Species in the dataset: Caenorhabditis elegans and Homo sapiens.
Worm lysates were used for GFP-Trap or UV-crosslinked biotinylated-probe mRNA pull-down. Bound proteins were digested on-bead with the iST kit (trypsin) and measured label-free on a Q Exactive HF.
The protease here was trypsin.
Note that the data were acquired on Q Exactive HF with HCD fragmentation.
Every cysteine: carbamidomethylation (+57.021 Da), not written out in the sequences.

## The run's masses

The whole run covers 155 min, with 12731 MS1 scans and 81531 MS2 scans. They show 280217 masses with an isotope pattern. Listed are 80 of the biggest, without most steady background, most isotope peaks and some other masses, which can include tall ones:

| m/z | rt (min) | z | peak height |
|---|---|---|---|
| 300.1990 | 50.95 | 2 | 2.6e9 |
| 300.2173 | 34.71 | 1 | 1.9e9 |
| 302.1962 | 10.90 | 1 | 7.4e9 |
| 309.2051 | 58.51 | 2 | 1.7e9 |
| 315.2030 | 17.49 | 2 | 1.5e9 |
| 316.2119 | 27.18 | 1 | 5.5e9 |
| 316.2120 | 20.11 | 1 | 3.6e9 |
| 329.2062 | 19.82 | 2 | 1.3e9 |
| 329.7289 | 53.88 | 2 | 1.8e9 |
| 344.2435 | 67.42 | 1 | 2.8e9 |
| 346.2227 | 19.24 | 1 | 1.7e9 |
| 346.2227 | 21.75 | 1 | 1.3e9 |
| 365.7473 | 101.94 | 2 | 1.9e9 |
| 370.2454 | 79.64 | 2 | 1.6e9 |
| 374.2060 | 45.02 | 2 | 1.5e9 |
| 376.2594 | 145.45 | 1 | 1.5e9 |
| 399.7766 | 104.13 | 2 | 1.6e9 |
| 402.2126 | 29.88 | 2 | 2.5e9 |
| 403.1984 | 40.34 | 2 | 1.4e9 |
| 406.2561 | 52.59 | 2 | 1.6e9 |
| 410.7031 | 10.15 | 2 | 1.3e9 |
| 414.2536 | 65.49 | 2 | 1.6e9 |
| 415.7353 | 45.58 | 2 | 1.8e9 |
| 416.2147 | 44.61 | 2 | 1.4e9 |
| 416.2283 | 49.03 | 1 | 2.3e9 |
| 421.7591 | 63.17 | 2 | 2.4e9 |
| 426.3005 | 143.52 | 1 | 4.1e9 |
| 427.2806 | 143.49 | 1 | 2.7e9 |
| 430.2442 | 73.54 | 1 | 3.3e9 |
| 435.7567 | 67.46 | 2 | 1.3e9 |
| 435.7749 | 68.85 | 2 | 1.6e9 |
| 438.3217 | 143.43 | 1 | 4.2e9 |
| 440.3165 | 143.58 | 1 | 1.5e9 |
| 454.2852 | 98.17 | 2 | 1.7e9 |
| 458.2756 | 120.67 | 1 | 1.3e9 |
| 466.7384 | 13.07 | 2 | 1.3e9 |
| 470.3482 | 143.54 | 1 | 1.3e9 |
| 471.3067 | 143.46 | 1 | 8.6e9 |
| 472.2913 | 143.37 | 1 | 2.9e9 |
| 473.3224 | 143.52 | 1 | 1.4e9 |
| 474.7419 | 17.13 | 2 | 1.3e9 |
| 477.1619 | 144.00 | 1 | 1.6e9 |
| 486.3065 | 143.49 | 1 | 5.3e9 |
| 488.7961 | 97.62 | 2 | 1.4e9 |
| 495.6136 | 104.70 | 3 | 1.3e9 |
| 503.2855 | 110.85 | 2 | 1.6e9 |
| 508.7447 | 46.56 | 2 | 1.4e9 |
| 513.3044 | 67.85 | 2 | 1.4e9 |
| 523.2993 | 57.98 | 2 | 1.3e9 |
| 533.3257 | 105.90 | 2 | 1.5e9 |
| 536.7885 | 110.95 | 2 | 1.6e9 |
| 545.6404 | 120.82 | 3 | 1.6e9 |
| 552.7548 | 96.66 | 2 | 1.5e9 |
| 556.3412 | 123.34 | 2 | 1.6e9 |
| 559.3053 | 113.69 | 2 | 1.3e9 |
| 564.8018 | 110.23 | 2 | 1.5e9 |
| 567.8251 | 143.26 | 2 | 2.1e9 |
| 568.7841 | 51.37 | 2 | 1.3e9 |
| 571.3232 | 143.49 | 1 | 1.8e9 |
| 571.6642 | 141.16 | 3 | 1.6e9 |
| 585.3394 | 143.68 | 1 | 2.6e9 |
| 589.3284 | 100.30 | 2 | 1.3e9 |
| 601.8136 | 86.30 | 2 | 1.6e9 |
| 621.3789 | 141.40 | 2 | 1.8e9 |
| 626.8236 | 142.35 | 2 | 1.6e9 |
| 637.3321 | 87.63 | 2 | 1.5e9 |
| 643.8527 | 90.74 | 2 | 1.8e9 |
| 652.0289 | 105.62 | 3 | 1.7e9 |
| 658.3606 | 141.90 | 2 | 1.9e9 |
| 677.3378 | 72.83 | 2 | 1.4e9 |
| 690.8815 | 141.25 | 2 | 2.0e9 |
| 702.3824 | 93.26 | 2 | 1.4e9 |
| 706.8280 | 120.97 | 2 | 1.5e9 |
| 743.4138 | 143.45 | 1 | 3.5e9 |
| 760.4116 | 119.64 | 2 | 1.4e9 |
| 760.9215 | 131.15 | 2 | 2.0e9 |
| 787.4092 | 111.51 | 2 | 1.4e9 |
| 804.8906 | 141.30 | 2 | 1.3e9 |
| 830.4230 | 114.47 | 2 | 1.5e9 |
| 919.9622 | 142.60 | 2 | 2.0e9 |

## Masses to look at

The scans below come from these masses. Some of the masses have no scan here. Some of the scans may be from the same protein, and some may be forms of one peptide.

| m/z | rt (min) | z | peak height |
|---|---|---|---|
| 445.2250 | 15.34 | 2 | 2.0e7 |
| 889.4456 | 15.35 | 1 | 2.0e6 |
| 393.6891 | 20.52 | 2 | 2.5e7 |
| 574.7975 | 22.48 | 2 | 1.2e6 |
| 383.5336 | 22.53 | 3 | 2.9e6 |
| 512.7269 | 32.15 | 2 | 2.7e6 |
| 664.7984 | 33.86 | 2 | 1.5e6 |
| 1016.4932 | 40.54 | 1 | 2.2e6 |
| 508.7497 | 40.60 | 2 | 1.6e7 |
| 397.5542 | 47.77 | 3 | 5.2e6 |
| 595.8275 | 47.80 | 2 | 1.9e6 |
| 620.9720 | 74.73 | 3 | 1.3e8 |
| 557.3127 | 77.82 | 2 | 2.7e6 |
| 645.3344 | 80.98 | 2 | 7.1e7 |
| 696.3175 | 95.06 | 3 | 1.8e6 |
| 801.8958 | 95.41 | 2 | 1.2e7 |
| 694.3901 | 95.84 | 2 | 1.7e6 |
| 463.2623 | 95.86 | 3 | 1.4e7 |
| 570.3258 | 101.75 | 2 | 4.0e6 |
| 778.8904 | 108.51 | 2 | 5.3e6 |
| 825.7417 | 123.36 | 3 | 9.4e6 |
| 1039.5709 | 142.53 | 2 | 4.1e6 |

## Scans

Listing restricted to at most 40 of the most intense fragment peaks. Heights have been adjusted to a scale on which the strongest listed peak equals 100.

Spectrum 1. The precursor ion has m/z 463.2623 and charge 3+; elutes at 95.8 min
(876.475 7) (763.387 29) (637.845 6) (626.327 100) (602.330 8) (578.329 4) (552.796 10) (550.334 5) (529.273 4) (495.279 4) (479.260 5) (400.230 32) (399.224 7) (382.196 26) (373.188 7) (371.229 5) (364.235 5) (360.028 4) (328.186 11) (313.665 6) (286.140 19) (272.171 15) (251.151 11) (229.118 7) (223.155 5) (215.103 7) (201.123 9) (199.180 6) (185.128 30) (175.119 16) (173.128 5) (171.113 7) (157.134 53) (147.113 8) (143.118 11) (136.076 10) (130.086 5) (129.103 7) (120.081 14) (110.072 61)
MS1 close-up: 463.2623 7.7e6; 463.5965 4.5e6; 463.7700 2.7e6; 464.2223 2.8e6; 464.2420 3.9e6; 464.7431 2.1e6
Matched peaks: y1 at 175.12 | y3 at 400.23 | y4 at 529.27 | y5 at 626.33 | y5 2+ at 313.67 | y6 at 763.39 | y6 2+ at 382.20 | y7 at 876.48 | y8 2+ at 495.28 | y9 2+ at 552.80 | y10 2+ at 602.33 | y11 2+ at 637.85 | b2 at 185.13 | b4 at 399.22 | y6-H2O 2+ at 373.19 | a2 at 157.13 | a4 at 371.23 | internal AV-CO at 143.12 | internal AV at 171.11 | internal DL-CO at 201.12 | internal VD at 215.10 | internal LH-CO at 223.16 | internal DL at 229.12 | internal LH at 251.15 | internal AVD at 286.14 | internal VDL at 328.19 | internal LLH at 364.24 | internal DLLH at 479.26 | Imm-H at 110.07
Peptide: LAVDLLHPEPQR
Confidence: 99%
From: Small ribosomal subunit protein eS27 (rps-27, Q9TXP0)

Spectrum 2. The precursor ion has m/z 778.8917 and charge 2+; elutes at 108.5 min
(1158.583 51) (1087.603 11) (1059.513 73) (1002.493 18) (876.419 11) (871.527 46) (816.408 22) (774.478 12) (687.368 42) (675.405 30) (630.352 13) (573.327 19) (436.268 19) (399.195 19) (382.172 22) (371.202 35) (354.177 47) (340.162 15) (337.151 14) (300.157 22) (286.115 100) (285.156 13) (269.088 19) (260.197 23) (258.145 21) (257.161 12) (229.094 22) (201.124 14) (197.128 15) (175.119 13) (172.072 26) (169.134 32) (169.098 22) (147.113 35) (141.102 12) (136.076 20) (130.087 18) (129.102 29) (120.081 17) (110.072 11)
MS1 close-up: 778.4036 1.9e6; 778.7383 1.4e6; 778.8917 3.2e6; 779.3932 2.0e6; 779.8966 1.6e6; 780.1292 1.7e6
Matched peaks: y1 at 147.11 | y2 at 260.20 | y5 at 573.33 | y6 at 630.35 | y7 at 687.37 | y8 at 816.41 | y9 at 1002.49 | y10 at 1059.51 | y11 at 1158.58 | b2 at 172.07 | b3 at 229.09 | b4 at 286.12 | b5 at 399.20 | y1-H2O at 129.10 | y1-NH3 at 130.09 | b4-NH3 at 269.09 | b5-NH3 at 382.17 | a5 at 371.20 | internal GGGI at 285.16
Peptide: NGGGIVGWEGGPTDLK
Confidence: 99%
From: Pescadillo homolog (lpd-7, Q95Y89)

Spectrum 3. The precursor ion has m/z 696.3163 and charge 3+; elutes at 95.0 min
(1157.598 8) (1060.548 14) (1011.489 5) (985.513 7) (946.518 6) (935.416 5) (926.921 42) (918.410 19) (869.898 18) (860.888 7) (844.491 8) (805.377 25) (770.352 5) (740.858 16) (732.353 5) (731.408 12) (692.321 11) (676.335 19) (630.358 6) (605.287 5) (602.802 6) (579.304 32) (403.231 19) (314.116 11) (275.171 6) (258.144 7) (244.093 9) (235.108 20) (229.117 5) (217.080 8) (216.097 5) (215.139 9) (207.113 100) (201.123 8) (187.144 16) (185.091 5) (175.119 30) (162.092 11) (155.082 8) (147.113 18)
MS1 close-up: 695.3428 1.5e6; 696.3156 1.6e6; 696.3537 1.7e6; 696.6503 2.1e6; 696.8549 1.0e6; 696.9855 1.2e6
Matched peaks: y1 at 175.12 | y3 at 403.23 | y5 at 605.29 | y6 at 692.32 | y8 at 935.42 | y10 2+ at 602.80 | y11 2+ at 676.34 | y12 2+ at 740.86 | y13 2+ at 805.38 | y14 2+ at 869.90 | y15 2+ at 926.92 | b2 at 235.11 | y14-H2O 2+ at 860.89 | y15-NH3 2+ at 918.41 | a2 at 207.11 | internal DI-CO at 201.12 | internal NE-CO at 216.10 | internal ES at 217.08 | internal DI at 229.12 | internal NE at 244.09
Peptide: SFNEEEFRLNESSDIDR
Confidence: 99%
From: KH domain-containing protein akap-1 (akap-1, Q09285)

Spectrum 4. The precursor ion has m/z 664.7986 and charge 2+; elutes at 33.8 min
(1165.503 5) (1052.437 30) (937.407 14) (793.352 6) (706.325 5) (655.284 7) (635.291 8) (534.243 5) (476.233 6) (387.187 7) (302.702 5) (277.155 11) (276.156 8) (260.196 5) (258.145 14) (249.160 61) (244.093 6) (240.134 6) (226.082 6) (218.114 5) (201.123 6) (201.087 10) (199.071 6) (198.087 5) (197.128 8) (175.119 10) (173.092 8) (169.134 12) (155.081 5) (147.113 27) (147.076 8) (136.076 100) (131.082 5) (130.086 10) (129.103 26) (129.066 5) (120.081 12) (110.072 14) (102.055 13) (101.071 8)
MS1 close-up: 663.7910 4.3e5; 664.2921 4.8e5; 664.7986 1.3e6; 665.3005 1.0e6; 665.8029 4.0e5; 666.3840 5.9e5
Matched peaks: y1 at 147.11 | y2 at 276.16 | y4 at 534.24 | y5 at 635.29 | y6 at 706.33 | y7 at 793.35 | y9 at 937.41 | y10 at 1052.44 | y11 at 1165.50 | b2 at 277.16 | y1-H2O at 129.10 | y1-NH3 at 130.09 | y2-H2O at 258.15 | y3-H2O at 387.19 | a2 at 249.16 | internal AT-H2O at 155.08 | internal AT at 173.09 | Imm-E at 102.06 | Imm-Y at 136.08
Peptide: YLDGSSATEEEK
Confidence: 99%
From: Protein NATD1 (CELE_ZK1098.11, G5EE42)

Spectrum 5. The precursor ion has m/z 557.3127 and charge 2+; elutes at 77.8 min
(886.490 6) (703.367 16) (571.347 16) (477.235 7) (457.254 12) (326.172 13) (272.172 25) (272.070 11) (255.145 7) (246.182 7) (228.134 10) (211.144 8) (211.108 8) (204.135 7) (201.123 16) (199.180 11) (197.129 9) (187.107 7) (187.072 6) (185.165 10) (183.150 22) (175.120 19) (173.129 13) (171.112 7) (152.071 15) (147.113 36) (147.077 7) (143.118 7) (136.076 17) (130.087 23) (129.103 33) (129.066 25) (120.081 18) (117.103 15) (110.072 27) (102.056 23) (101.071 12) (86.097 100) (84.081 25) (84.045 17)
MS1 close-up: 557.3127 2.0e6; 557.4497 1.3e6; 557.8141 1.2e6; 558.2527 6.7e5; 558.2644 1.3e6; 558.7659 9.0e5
Matched peaks: y1 at 147.11 | y2 at 246.18 | y5 at 571.35 | y8 at 886.49 | b2 at 228.13 | y1-H2O at 129.10 | y1-NH3 at 130.09 | b2-NH3 at 211.11 | internal PVE at 326.17 | Imm-E-H2O at 84.05 | Imm-K-NH3 at 84.08 | Imm-L/I at 86.10 | Imm-Q at 101.07 | Imm-E at 102.06
Peptide: VQDSLPVEVK
Confidence: 90%
From: VWFA domain-containing protein (CELE_R07E4.5, Q21816)

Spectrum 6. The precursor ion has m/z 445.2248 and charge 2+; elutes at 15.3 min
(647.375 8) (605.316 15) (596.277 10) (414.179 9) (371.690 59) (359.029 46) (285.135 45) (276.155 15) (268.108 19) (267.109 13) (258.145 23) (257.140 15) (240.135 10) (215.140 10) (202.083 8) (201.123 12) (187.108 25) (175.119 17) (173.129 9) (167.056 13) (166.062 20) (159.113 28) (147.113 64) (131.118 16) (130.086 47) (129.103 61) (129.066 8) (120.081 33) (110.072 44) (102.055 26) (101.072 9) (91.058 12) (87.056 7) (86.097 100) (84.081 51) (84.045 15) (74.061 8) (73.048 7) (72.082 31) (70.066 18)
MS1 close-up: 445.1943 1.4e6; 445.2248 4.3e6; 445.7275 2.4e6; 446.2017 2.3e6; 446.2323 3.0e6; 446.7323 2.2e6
Matched peaks: y1 at 147.11 | y2 at 276.16 | y5 at 605.32 | y6 2+ at 371.69 | b2 at 285.14 | b3 at 414.18 | y1-H2O at 129.10 | y1-NH3 at 130.09 | y2-H2O at 258.15 | b5-H2O at 596.28 | a2 at 257.14 | internal TV-CO at 173.13 | internal TV at 201.12 | internal HE at 267.11 | Imm-V at 72.08 | Imm-T at 74.06 | Imm-E-H2O at 84.05 | Imm-K-NH3 at 84.08 | Imm-E at 102.06 | Imm-H at 110.07 | Imm-F at 120.08
Peptide: FHETVEK
Confidence: 99%
From: Pescadillo homolog (lpd-7, Q95Y89)

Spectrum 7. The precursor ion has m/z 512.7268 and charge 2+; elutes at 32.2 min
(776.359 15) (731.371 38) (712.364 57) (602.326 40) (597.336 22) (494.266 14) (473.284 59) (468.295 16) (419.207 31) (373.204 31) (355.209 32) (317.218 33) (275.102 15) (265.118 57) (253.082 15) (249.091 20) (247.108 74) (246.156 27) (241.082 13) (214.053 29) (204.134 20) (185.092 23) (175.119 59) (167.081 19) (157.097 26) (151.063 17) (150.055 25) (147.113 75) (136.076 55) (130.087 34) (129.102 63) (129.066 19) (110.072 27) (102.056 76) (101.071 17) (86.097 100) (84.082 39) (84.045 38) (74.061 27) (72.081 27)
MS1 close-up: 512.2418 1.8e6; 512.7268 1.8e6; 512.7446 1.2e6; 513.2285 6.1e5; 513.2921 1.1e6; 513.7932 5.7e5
Matched peaks: y1 at 175.12 | y3 at 419.21 | y6 at 776.36 | b2 at 249.09 | y3-CH4SO at 355.21 | y4-CH4SO at 468.30 | y5-CH4SO at 597.34 | y6-CH4SO at 712.36 | b2-CH4SO at 185.09 | a1 at 74.06 | Imm-E-H2O at 84.05 | Imm-L/I at 86.10 | Imm-E at 102.06
Peptide: TM(ox)DELPM(ox)R
Confidence: 90%
From: Pescadillo homolog (lpd-7, Q95Y89)

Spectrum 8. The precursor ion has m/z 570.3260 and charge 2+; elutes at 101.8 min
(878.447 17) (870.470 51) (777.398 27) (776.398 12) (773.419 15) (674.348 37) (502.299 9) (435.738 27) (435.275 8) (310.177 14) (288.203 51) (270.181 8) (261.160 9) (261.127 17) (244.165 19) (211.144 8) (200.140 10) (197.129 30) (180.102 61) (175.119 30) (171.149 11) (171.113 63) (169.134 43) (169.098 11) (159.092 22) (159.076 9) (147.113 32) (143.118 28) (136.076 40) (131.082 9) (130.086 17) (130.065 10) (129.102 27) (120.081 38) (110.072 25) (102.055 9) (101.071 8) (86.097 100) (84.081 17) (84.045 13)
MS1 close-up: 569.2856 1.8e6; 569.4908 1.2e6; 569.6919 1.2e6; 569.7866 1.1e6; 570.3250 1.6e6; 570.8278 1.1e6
Matched peaks: y1 at 175.12 | y2 at 288.20 | y4 at 502.30 | y6 at 674.35 | y7 at 773.42 | y8 at 870.47 | y8 2+ at 435.74 | b2 at 171.11 | b3 at 270.18 | a2 at 143.12 | internal VP-CO at 169.13 | internal VP at 197.13 | Imm-L/I at 86.10
Peptide: VAVPVGDVDLR
Confidence: 99%
From: VWFA domain-containing protein (CELE_R07E4.5, Q21816)

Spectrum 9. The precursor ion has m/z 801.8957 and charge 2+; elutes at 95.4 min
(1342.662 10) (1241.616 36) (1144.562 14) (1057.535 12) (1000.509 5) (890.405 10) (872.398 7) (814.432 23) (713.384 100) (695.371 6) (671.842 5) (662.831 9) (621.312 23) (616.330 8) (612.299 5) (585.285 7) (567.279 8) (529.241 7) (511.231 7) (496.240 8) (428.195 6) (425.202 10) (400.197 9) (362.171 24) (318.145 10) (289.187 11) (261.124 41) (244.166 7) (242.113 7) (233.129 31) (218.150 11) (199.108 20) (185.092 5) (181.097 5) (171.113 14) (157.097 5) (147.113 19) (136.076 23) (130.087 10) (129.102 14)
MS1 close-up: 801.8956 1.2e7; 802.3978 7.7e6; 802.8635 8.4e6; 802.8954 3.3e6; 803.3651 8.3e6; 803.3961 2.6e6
Matched peaks: y1 at 147.11 | y2 at 218.15 | y3 at 289.19 | y6 at 616.33 | y7 at 713.38 | y8 at 814.43 | y9 at 1000.51 | y10 at 1057.54 | y11 at 1144.56 | y12 at 1241.62 | y12 2+ at 621.31 | y13 at 1342.66 | y13 2+ at 671.84 | b2 at 261.12 | b3 at 362.17 | b8 at 890.41 | y1-H2O at 129.10 | y1-NH3 at 130.09 | y7-H2O at 695.37 | y13-H2O 2+ at 662.83 | b8-H2O at 872.40 | a2 at 233.13 | internal PS-CO at 157.10 | internal PT-CO at 171.11 | internal PT-H2O at 181.10 | internal PS at 185.09 | internal PT at 199.11 | internal PSG at 242.11 | internal PPTE at 425.20 | internal PSGW at 428.20 | internal PPTEA at 496.24 | internal PSGWT at 529.24 | internal PPTEAA at 567.28 | Imm-Y at 136.08
Peptide: YPTPSGWTPPTEAAK
Confidence: 99%
From: Large ribosomal subunit protein mL49 (mrpl-49, Q21939)

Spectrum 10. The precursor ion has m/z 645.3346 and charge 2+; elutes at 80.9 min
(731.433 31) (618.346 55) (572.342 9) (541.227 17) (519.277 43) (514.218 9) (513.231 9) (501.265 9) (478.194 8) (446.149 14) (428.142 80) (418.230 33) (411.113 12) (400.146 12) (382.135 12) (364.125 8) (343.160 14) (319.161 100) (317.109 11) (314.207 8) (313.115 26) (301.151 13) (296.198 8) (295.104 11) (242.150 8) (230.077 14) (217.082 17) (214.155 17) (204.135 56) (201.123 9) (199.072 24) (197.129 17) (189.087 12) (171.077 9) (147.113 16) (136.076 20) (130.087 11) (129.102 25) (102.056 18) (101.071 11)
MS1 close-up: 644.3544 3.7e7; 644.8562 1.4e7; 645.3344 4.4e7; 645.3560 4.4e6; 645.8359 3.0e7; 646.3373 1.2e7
Matched peaks: y1 at 147.11 | b2 at 217.08 | y1-H2O at 129.10 | y1-NH3 at 130.09 | b2-H2O at 199.07 | b3-H2O at 313.12 | b4-H2O at 400.15 | b5-H2O at 513.23 | b5-NH3 at 514.22 | a2 at 189.09 | Imm-Q at 101.07 | Imm-E at 102.06
Peptide: TDNSILEEIQK
Confidence: 60%
Alternatives: none of these (40%)
From: Structural maintenance of chromosomes protein 5 (smc-5, Q18237), if the peptide is right

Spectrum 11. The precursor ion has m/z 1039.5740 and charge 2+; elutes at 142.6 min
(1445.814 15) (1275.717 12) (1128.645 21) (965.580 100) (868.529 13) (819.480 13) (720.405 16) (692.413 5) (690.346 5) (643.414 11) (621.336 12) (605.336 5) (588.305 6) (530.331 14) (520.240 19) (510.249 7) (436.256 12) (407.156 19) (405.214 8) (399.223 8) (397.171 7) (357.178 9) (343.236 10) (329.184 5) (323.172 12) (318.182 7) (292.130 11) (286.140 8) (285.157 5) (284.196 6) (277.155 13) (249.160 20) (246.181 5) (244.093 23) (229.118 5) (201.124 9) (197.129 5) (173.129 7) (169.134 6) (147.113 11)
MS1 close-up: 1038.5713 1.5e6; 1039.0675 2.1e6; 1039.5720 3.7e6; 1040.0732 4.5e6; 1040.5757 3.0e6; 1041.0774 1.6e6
Matched peaks: y1 at 147.11 | y2 at 246.18 | y5 at 530.33 | y6 at 643.41 | y8 at 868.53 | y9 at 965.58 | y10 at 1128.65 | y11 at 1275.72 | y13 at 1445.81 | b2 at 277.16 | b3 at 405.21 | b4 at 520.24 | b6 at 690.35 | a2 at 249.16 | internal DI-CO at 201.12 | internal DI at 229.12 | internal QD at 244.09 | internal IGL at 284.20 | internal GQV at 285.16 | internal DIG at 286.14 | internal YQ at 292.13 | internal GLF at 318.18 | internal PPQ at 323.17 | internal QDI at 357.18 | internal DIGL at 399.22 | internal YQD at 407.16 | internal PPQI at 436.26 | internal PPQIGQ at 621.34
Peptide: LYQDIGLFYPPQIGQVVK
Confidence: 99%
From: Pescadillo homolog (lpd-7, Q95Y89)

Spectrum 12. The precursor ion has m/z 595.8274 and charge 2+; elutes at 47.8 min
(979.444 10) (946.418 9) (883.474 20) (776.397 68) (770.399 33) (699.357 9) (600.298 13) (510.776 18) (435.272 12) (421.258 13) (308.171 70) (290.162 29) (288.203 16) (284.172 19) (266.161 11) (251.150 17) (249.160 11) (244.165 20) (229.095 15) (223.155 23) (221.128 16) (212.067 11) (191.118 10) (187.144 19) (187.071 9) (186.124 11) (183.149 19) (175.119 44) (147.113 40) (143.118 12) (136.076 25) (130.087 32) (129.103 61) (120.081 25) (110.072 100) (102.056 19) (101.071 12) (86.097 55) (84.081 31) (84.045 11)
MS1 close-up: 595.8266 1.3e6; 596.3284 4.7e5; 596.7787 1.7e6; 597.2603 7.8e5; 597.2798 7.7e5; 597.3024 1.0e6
Matched peaks: y1 at 147.11 | y2 at 284.17 | y5 at 600.30 | y6 at 699.36 | y7 at 770.40 | y8 at 883.47 | y9 2+ at 510.78 | b3 at 308.17 | b4 at 421.26 | y1-H2O at 129.10 | y1-NH3 at 130.09 | y2-H2O at 266.16 | b3-H2O at 290.16 | a2 at 143.12 | internal IH-CO at 223.16 | internal IH at 251.15 | internal IHIA at 435.27 | Imm-Q-NH3 at 84.05 | Imm-K-NH3 at 84.08 | Imm-L/I at 86.10 | Imm-Q at 101.07 | Imm-H at 110.07
Peptide: GIHIAVGQMHK
Confidence: 99%
From: Pescadillo homolog (lpd-7, Q95Y89)

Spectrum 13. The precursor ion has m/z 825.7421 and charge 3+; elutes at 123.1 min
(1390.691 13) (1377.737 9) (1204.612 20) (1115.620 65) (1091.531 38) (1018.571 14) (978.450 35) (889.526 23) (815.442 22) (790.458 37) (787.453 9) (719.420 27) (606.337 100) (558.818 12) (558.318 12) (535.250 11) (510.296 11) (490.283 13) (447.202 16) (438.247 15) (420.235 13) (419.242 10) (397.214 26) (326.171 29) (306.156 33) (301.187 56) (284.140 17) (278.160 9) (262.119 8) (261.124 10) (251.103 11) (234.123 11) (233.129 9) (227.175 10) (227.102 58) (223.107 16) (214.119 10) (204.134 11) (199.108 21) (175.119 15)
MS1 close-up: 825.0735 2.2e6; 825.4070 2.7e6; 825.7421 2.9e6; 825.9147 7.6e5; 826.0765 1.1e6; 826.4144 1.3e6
Matched peaks: no assignments
Peptide: unassigned

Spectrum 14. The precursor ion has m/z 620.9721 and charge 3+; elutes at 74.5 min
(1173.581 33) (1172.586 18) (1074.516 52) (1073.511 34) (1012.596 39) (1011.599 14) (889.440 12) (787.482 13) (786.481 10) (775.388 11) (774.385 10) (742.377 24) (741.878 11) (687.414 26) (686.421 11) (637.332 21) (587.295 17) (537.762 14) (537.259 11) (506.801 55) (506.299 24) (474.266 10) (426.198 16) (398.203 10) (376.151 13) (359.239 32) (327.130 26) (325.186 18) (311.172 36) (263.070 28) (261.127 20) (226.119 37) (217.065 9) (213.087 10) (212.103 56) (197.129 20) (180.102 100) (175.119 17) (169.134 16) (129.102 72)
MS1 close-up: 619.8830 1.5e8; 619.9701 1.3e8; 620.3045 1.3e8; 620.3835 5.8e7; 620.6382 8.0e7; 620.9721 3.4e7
Matched peaks: no assignments
Peptide: no reliable match
Seems to contain ions of: IM(ox)DPNVVGQNHYDIAR (3+), giving y1 at 175.12 | b2 at 261.13 | y3 at 359.24 | b3 at 376.15 | y4 at 474.27 | y5 at 637.33 | y6 at 774.39 | y9 at 1073.51 | y10 at 1172.59

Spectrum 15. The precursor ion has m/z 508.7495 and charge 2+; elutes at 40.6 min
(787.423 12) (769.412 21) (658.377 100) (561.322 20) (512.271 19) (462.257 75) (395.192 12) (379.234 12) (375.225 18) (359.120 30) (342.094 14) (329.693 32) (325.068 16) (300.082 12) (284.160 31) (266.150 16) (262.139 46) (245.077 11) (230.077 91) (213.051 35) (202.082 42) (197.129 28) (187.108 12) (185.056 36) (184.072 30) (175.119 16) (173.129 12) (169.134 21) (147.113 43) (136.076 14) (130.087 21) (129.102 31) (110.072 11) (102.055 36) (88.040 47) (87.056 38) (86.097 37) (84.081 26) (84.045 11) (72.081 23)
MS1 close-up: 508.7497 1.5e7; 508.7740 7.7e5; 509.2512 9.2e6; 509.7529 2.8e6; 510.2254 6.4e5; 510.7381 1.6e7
Matched peaks: y1 at 147.11 | y2 at 262.14 | y3 at 375.23 | y4 at 462.26 | y5 at 561.32 | y6 at 658.38 | y6 2+ at 329.69 | y7 at 787.42 | b2 at 230.08 | b3 at 359.12 | y1-H2O at 129.10 | y1-NH3 at 130.09 | y7-H2O at 769.41 | b2-NH3 at 213.05 | b3-NH3 at 342.09 | a1 at 87.06 | a2 at 202.08 | internal PV-CO at 169.13 | internal VS at 187.11 | internal PV at 197.13 | internal DE at 245.08 | internal PVS-H2O at 266.15 | internal PVS at 284.16 | internal PVSID at 512.27 | Imm-V at 72.08 | Imm-E-H2O at 84.05 | Imm-K-NH3 at 84.08 | Imm-L/I at 86.10 | Imm-D at 88.04 | Imm-E at 102.06
Peptide: NDEPVSIDK
Confidence: 99%
From: KH domain-containing protein akap-1 (akap-1, Q09285)

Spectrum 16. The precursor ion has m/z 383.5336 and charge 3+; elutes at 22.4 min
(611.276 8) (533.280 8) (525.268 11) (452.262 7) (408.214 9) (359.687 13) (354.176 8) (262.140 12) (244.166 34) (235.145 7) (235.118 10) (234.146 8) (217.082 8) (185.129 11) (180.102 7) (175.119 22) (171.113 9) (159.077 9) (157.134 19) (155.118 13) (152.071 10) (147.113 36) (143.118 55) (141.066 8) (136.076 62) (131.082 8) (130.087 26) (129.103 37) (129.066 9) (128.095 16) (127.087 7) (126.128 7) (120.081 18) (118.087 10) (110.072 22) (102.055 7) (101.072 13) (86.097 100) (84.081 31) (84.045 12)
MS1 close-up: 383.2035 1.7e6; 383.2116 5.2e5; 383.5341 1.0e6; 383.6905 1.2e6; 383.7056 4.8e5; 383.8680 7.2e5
Matched peaks: y1 at 147.11 | y4 at 452.26 | y6 2+ at 359.69 | y7 2+ at 408.21 | b2 at 171.11 | y1-H2O at 129.10 | y1-NH3 at 130.09 | a2 at 143.12 | internal PH at 235.12 | Imm-E-H2O at 84.05 | Imm-K-NH3 at 84.08 | Imm-L/I at 86.10 | Imm-E at 102.06 | Imm-H at 110.07 | Imm-Y at 136.08
Peptide: GIYPHEPAHK
Confidence: 98%
From: Pescadillo homolog (lpd-7, Q95Y89)

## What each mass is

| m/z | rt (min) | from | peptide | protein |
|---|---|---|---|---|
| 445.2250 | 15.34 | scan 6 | FHETVEK | lpd-7 |
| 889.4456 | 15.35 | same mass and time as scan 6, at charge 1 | FHETVEK | lpd-7 |
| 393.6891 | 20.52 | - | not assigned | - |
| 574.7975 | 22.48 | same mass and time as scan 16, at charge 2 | GIYPHEPAHK | lpd-7 |
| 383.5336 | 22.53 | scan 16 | GIYPHEPAHK | lpd-7 |
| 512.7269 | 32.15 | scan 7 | TM(ox)DELPM(ox)R | lpd-7 |
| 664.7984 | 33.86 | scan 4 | YLDGSSATEEEK | Protein NATD1 (G5EE42) |
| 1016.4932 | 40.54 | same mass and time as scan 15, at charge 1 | NDEPVSIDK | akap-1 |
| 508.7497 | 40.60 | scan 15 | NDEPVSIDK | akap-1 |
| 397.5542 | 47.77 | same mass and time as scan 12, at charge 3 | GIHIAVGQMHK | lpd-7 |
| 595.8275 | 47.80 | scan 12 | GIHIAVGQMHK | lpd-7 |
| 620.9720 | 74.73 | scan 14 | not assigned | - |
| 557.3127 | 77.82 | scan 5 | VQDSLPVEVK | VWFA domain-containing protein (Q21816) |
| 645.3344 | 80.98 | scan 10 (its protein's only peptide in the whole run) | TDNSILEEIQK (uncertain) | smc-5, if the peptide is right (rests on one peptide) |
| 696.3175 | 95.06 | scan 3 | SFNEEEFRLNESSDIDR | akap-1 |
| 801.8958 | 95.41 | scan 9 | YPTPSGWTPPTEAAK | mrpl-49 |
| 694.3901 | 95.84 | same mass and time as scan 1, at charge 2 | LAVDLLHPEPQR | rps-27 |
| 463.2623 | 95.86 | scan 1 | LAVDLLHPEPQR | rps-27 |
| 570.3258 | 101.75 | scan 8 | VAVPVGDVDLR | VWFA domain-containing protein (Q21816) |
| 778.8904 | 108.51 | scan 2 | NGGGIVGWEGGPTDLK | lpd-7 |
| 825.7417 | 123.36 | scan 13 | not assigned | - |
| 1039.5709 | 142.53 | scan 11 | LYQDIGLFYPPQIGQVVK | lpd-7 |

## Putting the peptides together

- Scans 2, 6, 7, 11, 12 and 16: 6 peptides of Pescadillo homolog (lpd-7, Q95Y89). These scans cover residues 42-51, 238-255, 336-351, 443-450, 461-471 and 477-483 of its 531 residues.
- Scans 3 and 15: 2 peptides of KH domain-containing protein akap-1 (akap-1, Q09285). These scans cover residues 260-268 and 367-383 of its 867 residues.
- Scans 5 and 8: 2 peptides of VWFA domain-containing protein (CELE_R07E4.5, Q21816). These scans cover residues 521-531 and 536-545 of its 817 residues.